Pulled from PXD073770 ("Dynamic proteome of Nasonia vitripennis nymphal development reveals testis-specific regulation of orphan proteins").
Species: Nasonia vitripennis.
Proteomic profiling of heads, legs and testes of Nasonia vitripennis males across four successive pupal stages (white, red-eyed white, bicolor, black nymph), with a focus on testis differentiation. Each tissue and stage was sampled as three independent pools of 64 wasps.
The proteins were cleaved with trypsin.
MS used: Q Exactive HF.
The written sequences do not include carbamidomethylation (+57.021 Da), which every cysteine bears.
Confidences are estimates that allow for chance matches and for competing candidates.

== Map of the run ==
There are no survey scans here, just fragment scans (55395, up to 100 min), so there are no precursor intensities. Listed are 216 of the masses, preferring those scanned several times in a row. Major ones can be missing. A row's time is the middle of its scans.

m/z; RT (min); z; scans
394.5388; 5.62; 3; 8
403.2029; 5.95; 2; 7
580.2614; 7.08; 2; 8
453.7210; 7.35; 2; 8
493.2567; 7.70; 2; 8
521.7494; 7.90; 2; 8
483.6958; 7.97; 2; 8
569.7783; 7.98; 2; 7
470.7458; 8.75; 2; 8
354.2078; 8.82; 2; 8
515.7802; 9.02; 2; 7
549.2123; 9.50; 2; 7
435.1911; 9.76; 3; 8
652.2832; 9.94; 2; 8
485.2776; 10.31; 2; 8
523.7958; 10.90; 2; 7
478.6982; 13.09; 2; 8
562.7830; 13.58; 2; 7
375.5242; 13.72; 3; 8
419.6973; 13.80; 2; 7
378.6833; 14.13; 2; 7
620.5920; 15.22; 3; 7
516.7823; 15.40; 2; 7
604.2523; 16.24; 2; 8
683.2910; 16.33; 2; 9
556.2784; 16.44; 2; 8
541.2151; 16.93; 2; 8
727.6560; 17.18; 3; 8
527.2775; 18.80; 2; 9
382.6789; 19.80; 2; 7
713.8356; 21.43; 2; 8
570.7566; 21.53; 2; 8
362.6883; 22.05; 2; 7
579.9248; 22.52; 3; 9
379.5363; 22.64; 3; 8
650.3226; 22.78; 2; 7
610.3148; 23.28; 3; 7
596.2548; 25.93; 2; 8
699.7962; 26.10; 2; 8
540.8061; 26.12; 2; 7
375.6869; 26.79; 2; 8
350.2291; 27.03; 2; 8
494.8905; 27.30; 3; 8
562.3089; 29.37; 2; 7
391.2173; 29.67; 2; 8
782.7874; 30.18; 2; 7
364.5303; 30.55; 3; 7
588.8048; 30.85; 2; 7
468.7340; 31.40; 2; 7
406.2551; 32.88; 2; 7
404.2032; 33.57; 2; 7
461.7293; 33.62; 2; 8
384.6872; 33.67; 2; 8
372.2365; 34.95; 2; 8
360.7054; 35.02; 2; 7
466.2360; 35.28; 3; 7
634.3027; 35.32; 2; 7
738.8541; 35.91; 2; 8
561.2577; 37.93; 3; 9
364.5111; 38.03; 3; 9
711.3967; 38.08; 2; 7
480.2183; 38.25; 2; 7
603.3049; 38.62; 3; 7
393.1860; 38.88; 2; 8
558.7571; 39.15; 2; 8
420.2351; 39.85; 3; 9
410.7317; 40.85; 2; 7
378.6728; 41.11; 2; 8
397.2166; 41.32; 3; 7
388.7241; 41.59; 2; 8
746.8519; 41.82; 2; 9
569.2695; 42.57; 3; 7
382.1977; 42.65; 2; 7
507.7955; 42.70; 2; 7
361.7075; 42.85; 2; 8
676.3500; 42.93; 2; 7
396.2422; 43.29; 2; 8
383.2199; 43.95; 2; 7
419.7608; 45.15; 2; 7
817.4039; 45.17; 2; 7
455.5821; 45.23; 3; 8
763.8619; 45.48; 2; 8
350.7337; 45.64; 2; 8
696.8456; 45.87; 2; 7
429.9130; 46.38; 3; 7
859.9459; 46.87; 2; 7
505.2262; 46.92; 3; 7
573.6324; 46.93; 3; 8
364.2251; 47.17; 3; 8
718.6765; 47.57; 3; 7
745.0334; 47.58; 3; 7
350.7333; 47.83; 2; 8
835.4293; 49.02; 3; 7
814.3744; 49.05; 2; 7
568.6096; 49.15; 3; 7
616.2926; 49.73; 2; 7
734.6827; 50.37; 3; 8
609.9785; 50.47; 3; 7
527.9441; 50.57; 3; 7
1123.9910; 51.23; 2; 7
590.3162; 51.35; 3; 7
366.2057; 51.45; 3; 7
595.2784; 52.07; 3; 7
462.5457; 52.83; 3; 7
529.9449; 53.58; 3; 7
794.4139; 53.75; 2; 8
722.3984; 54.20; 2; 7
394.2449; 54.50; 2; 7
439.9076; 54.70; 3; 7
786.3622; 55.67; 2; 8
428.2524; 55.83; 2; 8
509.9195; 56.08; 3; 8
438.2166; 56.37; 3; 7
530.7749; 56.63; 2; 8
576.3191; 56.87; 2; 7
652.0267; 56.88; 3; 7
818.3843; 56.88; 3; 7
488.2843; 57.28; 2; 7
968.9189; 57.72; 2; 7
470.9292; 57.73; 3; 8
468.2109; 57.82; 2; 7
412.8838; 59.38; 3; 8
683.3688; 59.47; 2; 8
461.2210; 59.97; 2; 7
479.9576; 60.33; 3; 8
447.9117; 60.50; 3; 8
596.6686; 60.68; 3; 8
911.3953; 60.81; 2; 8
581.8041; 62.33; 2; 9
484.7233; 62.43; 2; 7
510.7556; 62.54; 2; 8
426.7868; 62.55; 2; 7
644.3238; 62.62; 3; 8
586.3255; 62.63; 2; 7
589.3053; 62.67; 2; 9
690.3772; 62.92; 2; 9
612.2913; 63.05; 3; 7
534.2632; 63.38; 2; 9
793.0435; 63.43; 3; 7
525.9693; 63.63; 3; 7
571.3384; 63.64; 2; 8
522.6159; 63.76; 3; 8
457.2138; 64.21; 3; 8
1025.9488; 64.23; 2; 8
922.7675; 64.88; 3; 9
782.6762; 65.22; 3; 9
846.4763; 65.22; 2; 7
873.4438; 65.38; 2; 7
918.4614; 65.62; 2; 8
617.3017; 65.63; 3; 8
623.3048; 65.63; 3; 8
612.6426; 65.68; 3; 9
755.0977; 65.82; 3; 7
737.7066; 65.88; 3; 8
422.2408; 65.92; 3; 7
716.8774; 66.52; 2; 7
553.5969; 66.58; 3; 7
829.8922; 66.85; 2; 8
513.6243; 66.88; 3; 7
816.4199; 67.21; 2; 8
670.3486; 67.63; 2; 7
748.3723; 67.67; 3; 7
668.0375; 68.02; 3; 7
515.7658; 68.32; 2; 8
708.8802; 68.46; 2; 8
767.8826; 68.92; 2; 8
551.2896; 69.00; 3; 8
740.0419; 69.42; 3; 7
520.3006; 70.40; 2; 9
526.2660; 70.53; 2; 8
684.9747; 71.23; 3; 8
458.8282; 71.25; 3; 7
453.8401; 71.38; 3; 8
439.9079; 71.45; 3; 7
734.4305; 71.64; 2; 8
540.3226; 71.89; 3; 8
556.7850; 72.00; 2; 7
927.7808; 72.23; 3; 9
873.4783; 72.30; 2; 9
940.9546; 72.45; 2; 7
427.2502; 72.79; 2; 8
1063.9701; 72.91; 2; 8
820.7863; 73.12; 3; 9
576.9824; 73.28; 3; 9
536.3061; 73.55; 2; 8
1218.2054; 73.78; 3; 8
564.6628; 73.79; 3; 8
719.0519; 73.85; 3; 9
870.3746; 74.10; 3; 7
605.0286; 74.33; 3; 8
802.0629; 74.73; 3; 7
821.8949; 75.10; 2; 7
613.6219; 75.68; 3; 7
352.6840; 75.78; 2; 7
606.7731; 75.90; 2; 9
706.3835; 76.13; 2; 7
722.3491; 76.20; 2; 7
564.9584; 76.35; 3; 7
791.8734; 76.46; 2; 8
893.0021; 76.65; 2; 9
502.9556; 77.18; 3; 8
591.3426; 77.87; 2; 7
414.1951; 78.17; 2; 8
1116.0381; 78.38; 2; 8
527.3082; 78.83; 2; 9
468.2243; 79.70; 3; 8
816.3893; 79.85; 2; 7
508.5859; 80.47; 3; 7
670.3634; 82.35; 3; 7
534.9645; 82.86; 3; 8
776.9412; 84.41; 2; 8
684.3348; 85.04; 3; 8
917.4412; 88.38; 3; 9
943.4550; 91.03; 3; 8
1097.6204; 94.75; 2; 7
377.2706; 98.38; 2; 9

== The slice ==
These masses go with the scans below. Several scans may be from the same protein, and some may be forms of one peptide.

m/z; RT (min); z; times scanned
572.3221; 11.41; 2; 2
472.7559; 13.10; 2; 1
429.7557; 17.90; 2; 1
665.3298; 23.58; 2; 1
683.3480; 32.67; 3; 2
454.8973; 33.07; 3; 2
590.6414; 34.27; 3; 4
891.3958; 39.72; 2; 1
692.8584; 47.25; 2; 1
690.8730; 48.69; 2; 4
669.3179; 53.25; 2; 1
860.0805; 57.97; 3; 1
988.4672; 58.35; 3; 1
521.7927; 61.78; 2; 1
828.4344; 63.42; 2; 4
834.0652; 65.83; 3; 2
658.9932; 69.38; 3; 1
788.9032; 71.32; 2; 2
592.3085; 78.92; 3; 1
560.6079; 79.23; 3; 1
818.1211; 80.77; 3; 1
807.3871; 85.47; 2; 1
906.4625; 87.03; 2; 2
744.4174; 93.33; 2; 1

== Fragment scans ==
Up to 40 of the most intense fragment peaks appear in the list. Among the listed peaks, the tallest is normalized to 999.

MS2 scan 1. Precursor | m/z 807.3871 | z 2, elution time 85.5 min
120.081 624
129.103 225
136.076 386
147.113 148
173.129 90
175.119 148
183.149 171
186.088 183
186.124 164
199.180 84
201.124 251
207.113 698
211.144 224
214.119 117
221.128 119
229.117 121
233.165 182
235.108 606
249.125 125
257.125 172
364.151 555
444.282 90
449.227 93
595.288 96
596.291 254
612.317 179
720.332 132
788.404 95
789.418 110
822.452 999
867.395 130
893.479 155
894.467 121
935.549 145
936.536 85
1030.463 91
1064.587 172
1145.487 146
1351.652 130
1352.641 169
Annotated peaks: nothing assigned
Best candidate: no confident match

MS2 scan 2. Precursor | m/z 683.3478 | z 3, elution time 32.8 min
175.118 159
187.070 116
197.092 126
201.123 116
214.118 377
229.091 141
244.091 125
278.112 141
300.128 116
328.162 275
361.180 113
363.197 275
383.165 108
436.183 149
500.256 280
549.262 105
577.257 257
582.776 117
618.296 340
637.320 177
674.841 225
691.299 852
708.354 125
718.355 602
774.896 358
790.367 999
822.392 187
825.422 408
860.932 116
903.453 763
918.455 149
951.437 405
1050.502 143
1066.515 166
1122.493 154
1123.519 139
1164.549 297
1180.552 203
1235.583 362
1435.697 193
Annotated peaks:
mz,ion
175.12,y1 +R
363.20,y3 +ST
637.32,y5 +HH
708.35,y6 +A
822.39,y7 +N
951.44,y8 +E
1050.50,y9 +V
1164.55,y10 +N
582.78,y10++
1235.58,y11 +A
618.30,y11++
674.84,y12++ +I
1435.70,y13 +S
718.36,y13++
825.42,y15++ +TI
860.93,y16++ +A
214.12,b2 +VN
328.16,b3 +N
774.90,b15++
197.09,b2-NH3
201.12,int. IS
229.09,int. NN
244.09,int. EN
300.13,int. NNA
Best candidate: VNNATISIANVENAHHSTR (very strong)
Source protein: Band 7 domain-containing protein (A0A7M7GBX7)

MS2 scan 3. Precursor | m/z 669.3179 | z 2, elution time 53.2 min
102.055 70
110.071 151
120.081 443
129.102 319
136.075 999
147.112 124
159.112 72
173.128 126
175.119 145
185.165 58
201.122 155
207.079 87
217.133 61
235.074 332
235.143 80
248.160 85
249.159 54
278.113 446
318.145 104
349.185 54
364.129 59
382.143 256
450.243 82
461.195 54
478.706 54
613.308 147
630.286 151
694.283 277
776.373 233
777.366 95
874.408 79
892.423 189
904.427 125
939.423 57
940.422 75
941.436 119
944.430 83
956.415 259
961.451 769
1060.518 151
Annotated peaks:
mz,ion
175.12,y1 +R
450.24,y3 +FQ
613.31,y4 +Y
776.37,y5 +Y
904.43,y6 +Q
961.45,y7 +G
1060.52,y8 +V
278.11,b3 +GGY
944.43,y7-NH3
120.08,F immonium
136.08,Y immonium
Best candidate: GGYVGQYYFQR (very strong)
Source protein: E2 NEDD8-conjugating enzyme (A0A7M7T979)

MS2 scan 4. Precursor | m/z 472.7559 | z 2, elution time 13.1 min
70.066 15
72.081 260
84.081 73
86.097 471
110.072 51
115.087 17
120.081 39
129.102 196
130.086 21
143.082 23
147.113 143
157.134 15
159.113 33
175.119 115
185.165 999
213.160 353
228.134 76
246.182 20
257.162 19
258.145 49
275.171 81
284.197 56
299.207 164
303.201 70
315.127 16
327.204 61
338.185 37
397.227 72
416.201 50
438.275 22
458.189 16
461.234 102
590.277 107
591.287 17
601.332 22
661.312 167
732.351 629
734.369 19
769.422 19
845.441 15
Annotated peaks:
mz,ion
147.11,y1 +K
275.17,y2 +Q
461.23,y4 +GE
590.28,y5 +E
661.31,y6 +A
732.35,y7 +A
845.44,y8 +I
213.16,b2 +VI
284.20,b3 +A
129.10,y1-H2O
130.09,y1-NH3
257.16,y2-H2O
258.15,y2-NH3
185.17,a2
115.09,int. AA-CO
143.08,int. AA
315.13,int. GEQ
72.08,V immonium
84.08,K-NH3 immonium
86.10,L/I immonium
Best candidate: VIAAEGEQK (very strong)
Source protein: Band 7 domain-containing protein (A0A7M7GBX7)

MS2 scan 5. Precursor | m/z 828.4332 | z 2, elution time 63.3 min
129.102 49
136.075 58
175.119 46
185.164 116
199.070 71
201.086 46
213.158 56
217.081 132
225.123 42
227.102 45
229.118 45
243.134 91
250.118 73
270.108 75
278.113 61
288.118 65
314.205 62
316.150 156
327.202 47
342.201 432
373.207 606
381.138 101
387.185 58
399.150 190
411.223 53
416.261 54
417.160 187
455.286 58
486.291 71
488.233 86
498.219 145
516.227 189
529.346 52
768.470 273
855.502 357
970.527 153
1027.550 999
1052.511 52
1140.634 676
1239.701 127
Annotated peaks:
mz,ion
175.12,y1 +R
416.26,y3 +QL
529.35,y4 +L
768.47,y7 +PAA
855.50,y8 +S
970.53,y9 +D
1027.55,y10 +G
1140.63,y11 +I
1239.70,y12 +V
201.09,b2 +EA
288.12,b3 +S
417.16,b4 +E
516.23,b5 +V
270.11,b3-H2O
399.15,b4-H2O
498.22,b5-H2O
488.23,a5
185.16,int. VI-CO
199.07,int. SE-H2O
213.16,int. VI
217.08,int. SE
229.12,int. EV
316.15,int. SEV
342.20,int. EVI
387.19,int. ASEV
Best candidate: EASEVIGDSPAALQLR (very strong)
Source protein: Band 7 domain-containing protein (A0A7M7GBX7)

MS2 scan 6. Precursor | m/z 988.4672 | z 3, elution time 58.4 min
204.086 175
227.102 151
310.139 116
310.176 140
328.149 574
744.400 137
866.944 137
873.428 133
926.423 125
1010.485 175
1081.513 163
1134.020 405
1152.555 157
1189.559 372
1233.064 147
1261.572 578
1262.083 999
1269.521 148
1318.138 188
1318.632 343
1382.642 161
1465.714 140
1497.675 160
Annotated peaks:
mz,ion
310.18,y2 +YK
744.40,y6
873.43,y7 +E
1010.49,y8 +H
1081.51,y9 +A
1152.56,y10 +A
1382.64,y12 +ET
1497.68,y13 +D
1233.06,y22++
1261.57,y23++ +G
1318.14,y24++ +L
328.15,b3 +TPE
1465.71,b14
310.14,b3-H2O
227.10,int. PE
1262.08,y23++ 13C
1318.63,y24++ 13C
Best candidate: TPELGAQTSIHCAVDETAAHETGLYYK as its M+1 isotope (strong)
Source protein: Retinol dehydrogenase 11 (A0A7M7GC46)

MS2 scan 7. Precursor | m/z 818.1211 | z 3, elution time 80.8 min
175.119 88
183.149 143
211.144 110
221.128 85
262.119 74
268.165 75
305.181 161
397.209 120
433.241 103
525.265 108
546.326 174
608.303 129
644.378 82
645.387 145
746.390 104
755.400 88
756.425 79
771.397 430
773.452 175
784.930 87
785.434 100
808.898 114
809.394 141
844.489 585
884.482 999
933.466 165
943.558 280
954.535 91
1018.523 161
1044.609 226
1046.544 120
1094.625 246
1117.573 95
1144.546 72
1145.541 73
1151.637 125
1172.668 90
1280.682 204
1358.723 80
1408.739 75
Annotated peaks:
mz,ion
305.18,y3 +SAK
433.24,y4 +Q
546.33,y5 +L
645.39,y6 +V
773.45,y7 +Q
844.49,y8 +A
943.56,y9 +V
1044.61,y10 +T
1172.67,y11 +Q
1358.72,y13 +GE
784.93,y15++ +PL
771.40,b7
884.48,b8 +I
1094.63,b10 +PL
1151.64,b11 +G
1280.68,b12 +E
1408.74,b13 +Q
755.40,b14++ +T
756.43,y7-NH3
746.39,b14-H2O++
183.15,int. IP-CO
211.14,int. IP
268.17,int. PLG
397.21,int. PLGE
525.27,int. PLGEQ
785.43,y15++ 13C
Best candidate: VALRTDDIPLGEQTVAQVLQSAK (very strong)
Source protein: Coatomer subunit zeta (100115298, A0A7M7GE57)

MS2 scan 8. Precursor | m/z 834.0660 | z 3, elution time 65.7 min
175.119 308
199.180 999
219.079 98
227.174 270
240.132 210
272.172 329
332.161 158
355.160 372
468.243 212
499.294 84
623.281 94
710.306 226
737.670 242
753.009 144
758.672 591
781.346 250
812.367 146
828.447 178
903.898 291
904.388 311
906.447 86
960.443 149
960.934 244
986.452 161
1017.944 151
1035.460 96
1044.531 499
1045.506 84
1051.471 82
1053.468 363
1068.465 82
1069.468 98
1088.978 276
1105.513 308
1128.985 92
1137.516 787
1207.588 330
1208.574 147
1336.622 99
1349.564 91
Annotated peaks: nothing assigned
Best candidate: not identified

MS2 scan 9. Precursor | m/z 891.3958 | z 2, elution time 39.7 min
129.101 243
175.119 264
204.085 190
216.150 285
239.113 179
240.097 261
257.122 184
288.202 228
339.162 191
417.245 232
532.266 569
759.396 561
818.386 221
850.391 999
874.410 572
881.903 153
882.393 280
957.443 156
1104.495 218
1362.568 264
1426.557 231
Annotated peaks:
mz,ion
175.12,y1 +R
288.20,y2 +L
417.25,y3 +E
532.27,y4 +D
759.40,y7 +GGI
874.41,y8 +D
257.12,b2 +QQ
1104.50,y10-CH4SO
239.11,b2-H2O
240.10,b2-NH3
339.16,b3-NH3
882.39,p-H2O++
Best candidate: QQVGSNM(+15.99)M(+15.99)DGGIDELR (strong)
Source protein: DRBM domain-containing protein (A0A7M7IS27)

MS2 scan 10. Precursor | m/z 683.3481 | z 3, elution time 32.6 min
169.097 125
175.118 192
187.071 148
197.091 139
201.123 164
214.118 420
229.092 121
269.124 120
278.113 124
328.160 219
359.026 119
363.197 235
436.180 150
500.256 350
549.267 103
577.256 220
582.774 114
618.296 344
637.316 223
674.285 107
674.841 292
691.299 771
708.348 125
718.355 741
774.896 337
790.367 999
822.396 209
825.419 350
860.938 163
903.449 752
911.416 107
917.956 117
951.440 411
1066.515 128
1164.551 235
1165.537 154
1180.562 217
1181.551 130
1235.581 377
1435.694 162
Same precursor as scan 2 and at about the same time. Shared peaks include scan 2's y10++, y11, y11++, y12++, y13, y13++, y15++ and y16++.
Annotated peaks:
mz,ion
175.12,y1 +R
363.20,y3 +ST
637.32,y5 +HH
708.35,y6 +A
822.40,y7 +N
951.44,y8 +E
1164.55,y10 +NV
582.77,y10++
1235.58,y11 +A
618.30,y11++
674.84,y12++ +I
1435.69,y13 +S
718.36,y13++
825.42,y15++ +TI
860.94,y16++ +A
917.96,y17++ +N
214.12,b2 +VN
328.16,b3 +N
774.90,b15++
197.09,b2-NH3
201.12,int. IS
229.09,int. NN
Best candidate: VNNATISIANVENAHHSTR (very strong)
Source protein: Band 7 domain-containing protein (A0A7M7GBX7)

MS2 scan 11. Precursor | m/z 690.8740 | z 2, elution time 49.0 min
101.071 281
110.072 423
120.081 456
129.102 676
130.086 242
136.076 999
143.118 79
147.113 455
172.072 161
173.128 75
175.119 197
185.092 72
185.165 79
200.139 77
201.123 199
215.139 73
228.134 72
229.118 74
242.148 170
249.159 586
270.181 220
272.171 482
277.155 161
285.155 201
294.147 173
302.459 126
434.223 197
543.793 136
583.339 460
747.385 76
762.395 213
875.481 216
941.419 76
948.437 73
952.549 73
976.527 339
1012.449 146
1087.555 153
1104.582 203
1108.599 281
Annotated peaks:
mz,ion
147.11,y1 +K
434.22,y4 +SAE
762.40,y7 +NTI
875.48,y8 +L
976.53,y9 +T
1104.58,y10 +Q
277.16,b2 +YL
129.10,y1-H2O
130.09,y1-NH3
1087.56,y10-NH3
543.79,y10-H2O++
249.16,a2
173.13,int. IS-CO
200.14,int. LN-CO
201.12,int. IS
215.14,int. TL
228.13,int. LN
242.15,int. LQ
101.07,Q immonium
136.08,Y immonium
Best candidate: YLQTLNTISAEK (very strong)
Source protein: Band 7 domain-containing protein (A0A7M7GBX7)

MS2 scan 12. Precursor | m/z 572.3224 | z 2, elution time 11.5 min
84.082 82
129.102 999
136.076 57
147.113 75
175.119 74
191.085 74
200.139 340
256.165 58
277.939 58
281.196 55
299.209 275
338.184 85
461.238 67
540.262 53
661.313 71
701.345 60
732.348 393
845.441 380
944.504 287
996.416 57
Compared with scan 4, this peptide measures about 199.13 Da heavier. Recurring here: scan 4's y1, y4, y6, y7 and y8.
Annotated peaks:
mz,ion
147.11,y1 +K
461.24,y4 +GEQ
661.31,y6 +AE
732.35,y7 +A
845.44,y8 +I
944.50,y9 +V
200.14,b2 +AK
299.21,b3 +V
129.10,y1-H2O
281.20,b3-H2O
256.17,int. IAA
84.08,K-NH3 immonium
Best candidate: AKVIAAEGEQK (very strong)
Source protein: Band 7 domain-containing protein (A0A7M7GBX7)

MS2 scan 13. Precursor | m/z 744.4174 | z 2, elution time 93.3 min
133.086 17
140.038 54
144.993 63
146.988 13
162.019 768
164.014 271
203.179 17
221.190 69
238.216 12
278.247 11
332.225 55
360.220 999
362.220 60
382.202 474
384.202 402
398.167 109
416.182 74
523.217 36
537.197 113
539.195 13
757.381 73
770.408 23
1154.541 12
Annotated peaks: nothing assigned
Best candidate: unidentified

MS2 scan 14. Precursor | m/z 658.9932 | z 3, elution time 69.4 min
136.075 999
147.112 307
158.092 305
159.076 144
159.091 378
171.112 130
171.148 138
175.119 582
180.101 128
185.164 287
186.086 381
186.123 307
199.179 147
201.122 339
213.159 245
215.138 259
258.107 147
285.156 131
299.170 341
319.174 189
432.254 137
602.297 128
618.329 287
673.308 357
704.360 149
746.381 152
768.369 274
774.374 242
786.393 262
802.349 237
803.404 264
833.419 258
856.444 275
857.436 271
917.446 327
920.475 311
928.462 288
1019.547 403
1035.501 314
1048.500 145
Annotated peaks: nothing assigned
Best candidate: no reliable match

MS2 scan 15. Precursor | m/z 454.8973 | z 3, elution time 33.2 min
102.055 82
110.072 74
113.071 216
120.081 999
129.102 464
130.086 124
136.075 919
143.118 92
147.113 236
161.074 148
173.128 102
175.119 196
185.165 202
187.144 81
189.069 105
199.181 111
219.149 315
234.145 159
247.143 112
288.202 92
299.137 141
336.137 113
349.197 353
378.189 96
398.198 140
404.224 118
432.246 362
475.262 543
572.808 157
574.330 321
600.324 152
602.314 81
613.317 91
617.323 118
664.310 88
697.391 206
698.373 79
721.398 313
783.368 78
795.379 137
Annotated peaks:
mz,ion
147.11,y1 +K
234.15,y2 +S
432.25,y4 +PT
783.37,b6
129.10,y1-H2O
130.09,y1-NH3
299.14,a2
120.08,F immonium
136.08,Y immonium
Best candidate: YYDKNVFPTSK as its M+1 isotope (strong)
Source protein: Coatomer subunit zeta (100115298, A0A7M7GE57)

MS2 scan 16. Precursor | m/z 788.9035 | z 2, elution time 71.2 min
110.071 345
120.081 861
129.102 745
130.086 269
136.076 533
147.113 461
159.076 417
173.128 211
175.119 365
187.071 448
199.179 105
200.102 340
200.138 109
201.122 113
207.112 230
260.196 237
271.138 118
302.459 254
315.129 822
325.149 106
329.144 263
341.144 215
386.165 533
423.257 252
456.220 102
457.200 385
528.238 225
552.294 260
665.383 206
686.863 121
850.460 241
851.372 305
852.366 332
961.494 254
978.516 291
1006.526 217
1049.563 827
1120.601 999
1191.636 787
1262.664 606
Annotated peaks:
mz,ion
147.11,y1 +K
260.20,y2 +L
423.26,y3 +Y
552.29,y4 +E
665.38,y5 +L
850.46,y7 +NA
978.52,y8 +Q
1049.56,y9 +A
1120.60,y10 +A
1191.64,y11 +A
1262.66,y12 +A
187.07,b2 +DA
315.13,b3 +Q
386.17,b4 +A
457.20,b5 +A
528.24,b6 +A
129.10,y1-H2O
130.09,y1-NH3
961.49,y8-NH3
686.86,y13-H2O++
159.08,a2
200.10,int. AQ
271.14,int. AQA
136.08,Y immonium
Best candidate: DAQAAAAQNALEYLK (very strong)
Source protein: DRBM domain-containing protein (A0A7M7IS27)

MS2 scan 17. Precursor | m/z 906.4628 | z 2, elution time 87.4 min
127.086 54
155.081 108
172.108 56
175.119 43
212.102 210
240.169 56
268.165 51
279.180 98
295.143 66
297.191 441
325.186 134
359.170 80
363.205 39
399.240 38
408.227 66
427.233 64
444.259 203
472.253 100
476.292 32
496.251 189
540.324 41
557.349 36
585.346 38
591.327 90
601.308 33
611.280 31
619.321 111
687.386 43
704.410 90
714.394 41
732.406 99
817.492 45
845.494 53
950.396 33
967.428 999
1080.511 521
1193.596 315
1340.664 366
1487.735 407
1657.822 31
Annotated peaks:
mz,ion
175.12,y1 +R
496.25,y4 +SYA
611.28,y5 +D
967.43,y8 +PCV
1080.51,y9 +L
1193.60,y10 +I
1340.66,y11 +F
1487.74,y12 +F
155.08,b2 +GP
212.10,b3 +G
325.19,b4 +I
472.25,b5 +F
619.32,b6 +F
732.41,b7 +I
845.49,b8 +L
950.40,y8-NH3
601.31,b6-H2O
714.39,b7-H2O
127.09,a2
297.19,a4
444.26,a5
591.33,a6
704.41,a7
817.49,a8
268.17,int. PGI
295.14,int. FF
408.23,int. IFF
Best candidate: GPGIFFILPCVDSYAR (very strong)
Source protein: Band 7 domain-containing protein (A0A7M7GBX7)

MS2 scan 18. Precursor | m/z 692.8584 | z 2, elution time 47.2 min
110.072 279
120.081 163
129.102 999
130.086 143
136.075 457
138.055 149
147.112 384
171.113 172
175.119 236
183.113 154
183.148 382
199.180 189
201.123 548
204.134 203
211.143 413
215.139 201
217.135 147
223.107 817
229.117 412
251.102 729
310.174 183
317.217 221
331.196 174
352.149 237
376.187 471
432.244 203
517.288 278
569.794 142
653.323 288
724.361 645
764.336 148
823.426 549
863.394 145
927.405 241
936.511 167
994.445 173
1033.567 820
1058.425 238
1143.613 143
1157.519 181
Annotated peaks:
mz,ion
147.11,y1 +K
653.32,y5
724.36,y6 +A
823.43,y7 +V
936.51,y8 +L
1033.57,y9 +P
517.29,y9++
251.10,b2 +SY
352.15,b3 +T
129.10,y1-H2O
130.09,y1-NH3
223.11,a2
171.11,int. VA
183.15,int. PL-CO
211.14,int. PL
136.08,Y immonium
Best candidate: SYTPLVAYQQSK (very strong)
Source protein: Retinol dehydrogenase 11 (A0A7M7GC46)

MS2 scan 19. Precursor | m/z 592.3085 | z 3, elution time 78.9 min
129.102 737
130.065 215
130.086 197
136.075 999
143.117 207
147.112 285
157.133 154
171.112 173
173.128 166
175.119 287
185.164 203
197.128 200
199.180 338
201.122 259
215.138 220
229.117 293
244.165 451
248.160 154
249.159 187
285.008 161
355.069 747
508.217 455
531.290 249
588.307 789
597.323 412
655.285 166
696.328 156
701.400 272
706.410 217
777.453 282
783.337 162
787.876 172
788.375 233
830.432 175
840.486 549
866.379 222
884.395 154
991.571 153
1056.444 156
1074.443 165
Annotated peaks: nothing assigned
Best candidate: no peptide assigned

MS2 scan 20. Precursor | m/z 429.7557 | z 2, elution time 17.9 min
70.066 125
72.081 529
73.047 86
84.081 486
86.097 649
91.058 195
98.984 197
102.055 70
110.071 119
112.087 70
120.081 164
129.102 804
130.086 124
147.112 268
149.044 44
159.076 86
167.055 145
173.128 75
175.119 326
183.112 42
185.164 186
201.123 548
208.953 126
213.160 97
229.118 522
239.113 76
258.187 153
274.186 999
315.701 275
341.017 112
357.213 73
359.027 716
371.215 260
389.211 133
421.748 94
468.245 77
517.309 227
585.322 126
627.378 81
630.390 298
Annotated peaks:
mz,ion
175.12,y1 +R
274.19,y2 +V
389.21,y3 +D
517.31,y4 +K
630.39,y5 +I
315.70,y5++
229.12,b2 +VE
585.32,b5 +IKD
371.22,y6-H2O++
201.12,a2
357.21,int. IKD
72.08,V immonium
84.08,K-NH3 immonium
86.10,L/I immonium
102.06,E immonium
112.09,R-NH3 immonium
Best candidate: VEIKDVR (very strong)
Source protein: Band 7 domain-containing protein (A0A7M7GBX7)

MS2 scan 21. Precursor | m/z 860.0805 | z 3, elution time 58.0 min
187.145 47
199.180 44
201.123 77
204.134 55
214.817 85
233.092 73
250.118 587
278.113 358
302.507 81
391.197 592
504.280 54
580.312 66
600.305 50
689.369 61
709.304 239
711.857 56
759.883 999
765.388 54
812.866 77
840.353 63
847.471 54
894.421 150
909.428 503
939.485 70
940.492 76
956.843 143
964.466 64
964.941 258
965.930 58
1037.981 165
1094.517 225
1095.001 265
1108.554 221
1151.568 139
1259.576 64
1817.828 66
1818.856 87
Annotated peaks:
mz,ion
204.13,y2 +GK
580.31,y5 +NYV
765.39,y7 +GQ
894.42,y8 +E
1108.55,y10 +TL
1817.83,y16
909.43,y16++
1037.98,y18++ +EQ
1094.52,y19++ +I
278.11,b2 +NY
391.20,b3 +L
504.28,b4 +I
964.94,y17-NH3++
250.12,a2
201.12,int. VT
Best candidate: NYLIEQPECSHVTLEGQNYVGK (strong)
Source protein: LDLR chaperone MESD (100115873, A0A7M7G836)

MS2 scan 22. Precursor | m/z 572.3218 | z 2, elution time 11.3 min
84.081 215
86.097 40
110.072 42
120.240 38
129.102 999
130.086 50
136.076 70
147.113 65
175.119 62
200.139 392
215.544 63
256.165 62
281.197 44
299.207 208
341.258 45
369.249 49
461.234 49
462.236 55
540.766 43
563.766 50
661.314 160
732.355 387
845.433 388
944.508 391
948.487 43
The same precursor as scan 12 and at about the same time. Recurring here: that scan's b2, b3, y1, y4, y6, y7, y8 and y9.
Annotated peaks:
mz,ion
147.11,y1 +K
461.23,y4 +GEQ
661.31,y6 +AE
732.36,y7 +A
845.43,y8 +I
944.51,y9 +V
200.14,b2 +AK
299.21,b3 +V
129.10,y1-H2O
130.09,y1-NH3
281.20,b3-H2O
256.17,int. IAA
84.08,K-NH3 immonium
86.10,L/I immonium
Best candidate: AKVIAAEGEQK (very strong)
Source protein: Band 7 domain-containing protein (A0A7M7GBX7)

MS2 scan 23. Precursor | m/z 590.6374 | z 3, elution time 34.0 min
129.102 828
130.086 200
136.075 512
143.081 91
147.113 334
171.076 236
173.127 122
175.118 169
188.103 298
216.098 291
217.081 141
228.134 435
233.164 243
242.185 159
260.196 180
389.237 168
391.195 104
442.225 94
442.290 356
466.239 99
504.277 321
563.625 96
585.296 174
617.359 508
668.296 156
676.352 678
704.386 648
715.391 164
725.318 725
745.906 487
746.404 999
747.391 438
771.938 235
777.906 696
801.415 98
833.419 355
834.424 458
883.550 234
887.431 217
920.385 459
Annotated peaks:
mz,ion
175.12,y1 +R
391.20,y3 +SE
504.28,y4 +L
617.36,y5 +I
746.40,y6 +E
704.39,y12++
777.91,y13++ +M(+15.99)
216.10,b2 +NT
887.43,b8
745.91,y13-CH4SO++
188.10,a2
Best candidate: NTM(+15.99)GTRPLHEILSER (very strong)
Source protein: Band 7 domain-containing protein (A0A7M7GBX7)
Another precursor seems to contribute: LKTDTYSESASAELEK (3+, m/z 591.29): y1 147.11, b2 242.19, y3 389.24, y6 676.35, y7 747.39, y8 834.42

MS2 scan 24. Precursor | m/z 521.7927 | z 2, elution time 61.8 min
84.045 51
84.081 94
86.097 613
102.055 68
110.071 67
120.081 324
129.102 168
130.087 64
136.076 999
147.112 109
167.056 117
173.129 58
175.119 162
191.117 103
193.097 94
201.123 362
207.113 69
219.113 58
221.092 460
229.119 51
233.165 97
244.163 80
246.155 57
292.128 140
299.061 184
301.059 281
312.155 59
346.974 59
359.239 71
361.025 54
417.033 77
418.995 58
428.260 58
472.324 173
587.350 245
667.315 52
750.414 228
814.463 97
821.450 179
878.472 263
Annotated peaks:
mz,ion
147.11,y1 +K
244.16,y2 +P
814.46,y7
229.12,b2 +DI
129.10,y1-H2O
130.09,y1-NH3
312.16,b3-H2O
878.47,b8-H2O
201.12,a2
84.05,E-H2O immonium
84.08,K-NH3 immonium
86.10,L/I immonium
102.06,E immonium
Best candidate: DITELNLPK (strong)
Source protein: E2 NEDD8-conjugating enzyme (A0A7M7T979)

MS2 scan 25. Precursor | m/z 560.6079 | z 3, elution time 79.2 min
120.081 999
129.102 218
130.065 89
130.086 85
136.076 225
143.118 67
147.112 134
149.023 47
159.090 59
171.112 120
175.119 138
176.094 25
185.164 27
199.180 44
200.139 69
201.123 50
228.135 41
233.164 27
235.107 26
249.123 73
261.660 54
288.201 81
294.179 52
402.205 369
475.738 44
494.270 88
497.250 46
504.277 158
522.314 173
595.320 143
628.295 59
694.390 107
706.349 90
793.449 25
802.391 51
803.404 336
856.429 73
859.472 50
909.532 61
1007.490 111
Annotated peaks: nothing assigned
Best candidate: unidentified

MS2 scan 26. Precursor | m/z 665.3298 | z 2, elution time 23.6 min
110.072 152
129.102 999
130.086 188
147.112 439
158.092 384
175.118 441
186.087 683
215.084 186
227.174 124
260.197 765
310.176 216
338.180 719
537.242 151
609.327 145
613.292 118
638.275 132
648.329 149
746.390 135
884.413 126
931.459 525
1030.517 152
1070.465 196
Annotated peaks:
mz,ion
147.11,y1 +K
260.20,y2 +L
609.33,y5 +YAD
746.39,y6 +H
931.46,y8 +NA
1030.52,y9 +V
186.09,b2 +NA
884.41,b8
1070.47,b10 +AD
129.10,y1-H2O
130.09,y1-NH3
158.09,a2
110.07,H immonium
Best candidate: NANVNAHYADLK (very strong)
Source protein: DRBM domain-containing protein (A0A7M7IS27)

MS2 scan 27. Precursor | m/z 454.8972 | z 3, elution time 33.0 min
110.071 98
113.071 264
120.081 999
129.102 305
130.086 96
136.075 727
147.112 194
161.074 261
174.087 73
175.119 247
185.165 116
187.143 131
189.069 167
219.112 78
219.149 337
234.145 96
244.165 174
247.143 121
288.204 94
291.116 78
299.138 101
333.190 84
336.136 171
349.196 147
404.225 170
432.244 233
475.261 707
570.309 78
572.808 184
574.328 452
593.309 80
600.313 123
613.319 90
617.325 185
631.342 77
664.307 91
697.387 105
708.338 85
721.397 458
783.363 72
Annotated peaks:
mz,ion
147.11,y1 +K
234.15,y2 +S
432.24,y4 +PT
783.36,b6
129.10,y1-H2O
130.09,y1-NH3
299.14,a2
120.08,F immonium
136.08,Y immonium
Best candidate: YYDKNVFPTSK as its M+1 isotope (moderate)
Source protein: Coatomer subunit zeta (100115298, A0A7M7GE57), if the peptide is right

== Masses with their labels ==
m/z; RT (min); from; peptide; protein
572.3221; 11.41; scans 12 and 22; AKVIAAEGEQK; Band 7 domain-containing protein (A0A7M7GBX7)
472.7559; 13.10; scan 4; VIAAEGEQK; Band 7 domain-containing protein (A0A7M7GBX7)
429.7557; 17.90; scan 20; VEIKDVR; Band 7 domain-containing protein (A0A7M7GBX7)
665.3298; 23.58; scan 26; NANVNAHYADLK; DRBM domain-containing protein (A0A7M7IS27)
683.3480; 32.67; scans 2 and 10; VNNATISIANVENAHHSTR; Band 7 domain-containing protein (A0A7M7GBX7)
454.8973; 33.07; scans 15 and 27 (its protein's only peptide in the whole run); YYDKNVFPTSK as its M+1 isotope; Coatomer subunit zeta (A0A7M7GE57) (rests on one peptide)
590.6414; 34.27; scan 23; NTM(+15.99)GTRPLHEILSER; Band 7 domain-containing protein (A0A7M7GBX7)
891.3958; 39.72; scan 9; QQVGSNM(+15.99)M(+15.99)DGGIDELR; DRBM domain-containing protein (A0A7M7IS27)
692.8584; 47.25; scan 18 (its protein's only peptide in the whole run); SYTPLVAYQQSK; Retinol dehydrogenase 11 (A0A7M7GC46) (rests on one peptide)
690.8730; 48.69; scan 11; YLQTLNTISAEK; Band 7 domain-containing protein (A0A7M7GBX7)
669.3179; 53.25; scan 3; GGYVGQYYFQR; E2 NEDD8-conjugating enzyme (A0A7M7T979)
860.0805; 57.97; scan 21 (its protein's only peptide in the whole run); NYLIEQPECSHVTLEGQNYVGK; LDLR chaperone MESD (A0A7M7G836) (rests on one peptide)
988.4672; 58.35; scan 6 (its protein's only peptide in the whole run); TPELGAQTSIHCAVDETAAHETGLYYK as its M+1 isotope; Retinol dehydrogenase 11 (A0A7M7GC46) (rests on one peptide)
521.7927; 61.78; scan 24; DITELNLPK; E2 NEDD8-conjugating enzyme (A0A7M7T979)
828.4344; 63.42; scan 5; EASEVIGDSPAALQLR; Band 7 domain-containing protein (A0A7M7GBX7)
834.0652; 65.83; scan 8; unknown; -
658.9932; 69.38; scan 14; unknown; -
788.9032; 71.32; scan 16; DAQAAAAQNALEYLK; DRBM domain-containing protein (A0A7M7IS27)
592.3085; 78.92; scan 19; unknown; -
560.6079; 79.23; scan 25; unknown; -
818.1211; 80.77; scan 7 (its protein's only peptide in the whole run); VALRTDDIPLGEQTVAQVLQSAK; Coatomer subunit zeta (A0A7M7GE57) (rests on one peptide)
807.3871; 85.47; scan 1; unknown; -
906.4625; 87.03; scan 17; GPGIFFILPCVDSYAR; Band 7 domain-containing protein (A0A7M7GBX7)
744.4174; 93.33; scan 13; unknown; -

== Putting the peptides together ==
- Scans 2, 4, 5, 10, 11, 12, 17, 20, 22 and 23: 8 peptides of Band 7 domain-containing protein (A0A7M7GBX7). These scans cover residues 92-107, 140-158, 167-181, 206-212, 233-243 and 250-277 of its 300 residues.
- Scans 3 and 24: 2 peptides of E2 NEDD8-conjugating enzyme (A0A7M7T979). These scans cover residues 35-43 and 168-178 of its 181 residues.
- Scans 6 and 18: 2 peptides of Retinol dehydrogenase 11 (A0A7M7GC46). These scans cover residues 182-193 and 254-280 of its 330 residues.
- Scans 7 and 15: 2 peptides of Coatomer subunit zeta (100115298, A0A7M7GE57). These scans cover residues 38-48 and 155-177 of its 186 residues. Scan 27 may belong here too.
- Scans 9, 16 and 26: 3 peptides of DRBM domain-containing protein (A0A7M7IS27). These scans cover residues 6-21, 271-282 and 384-398 of its 403 residues.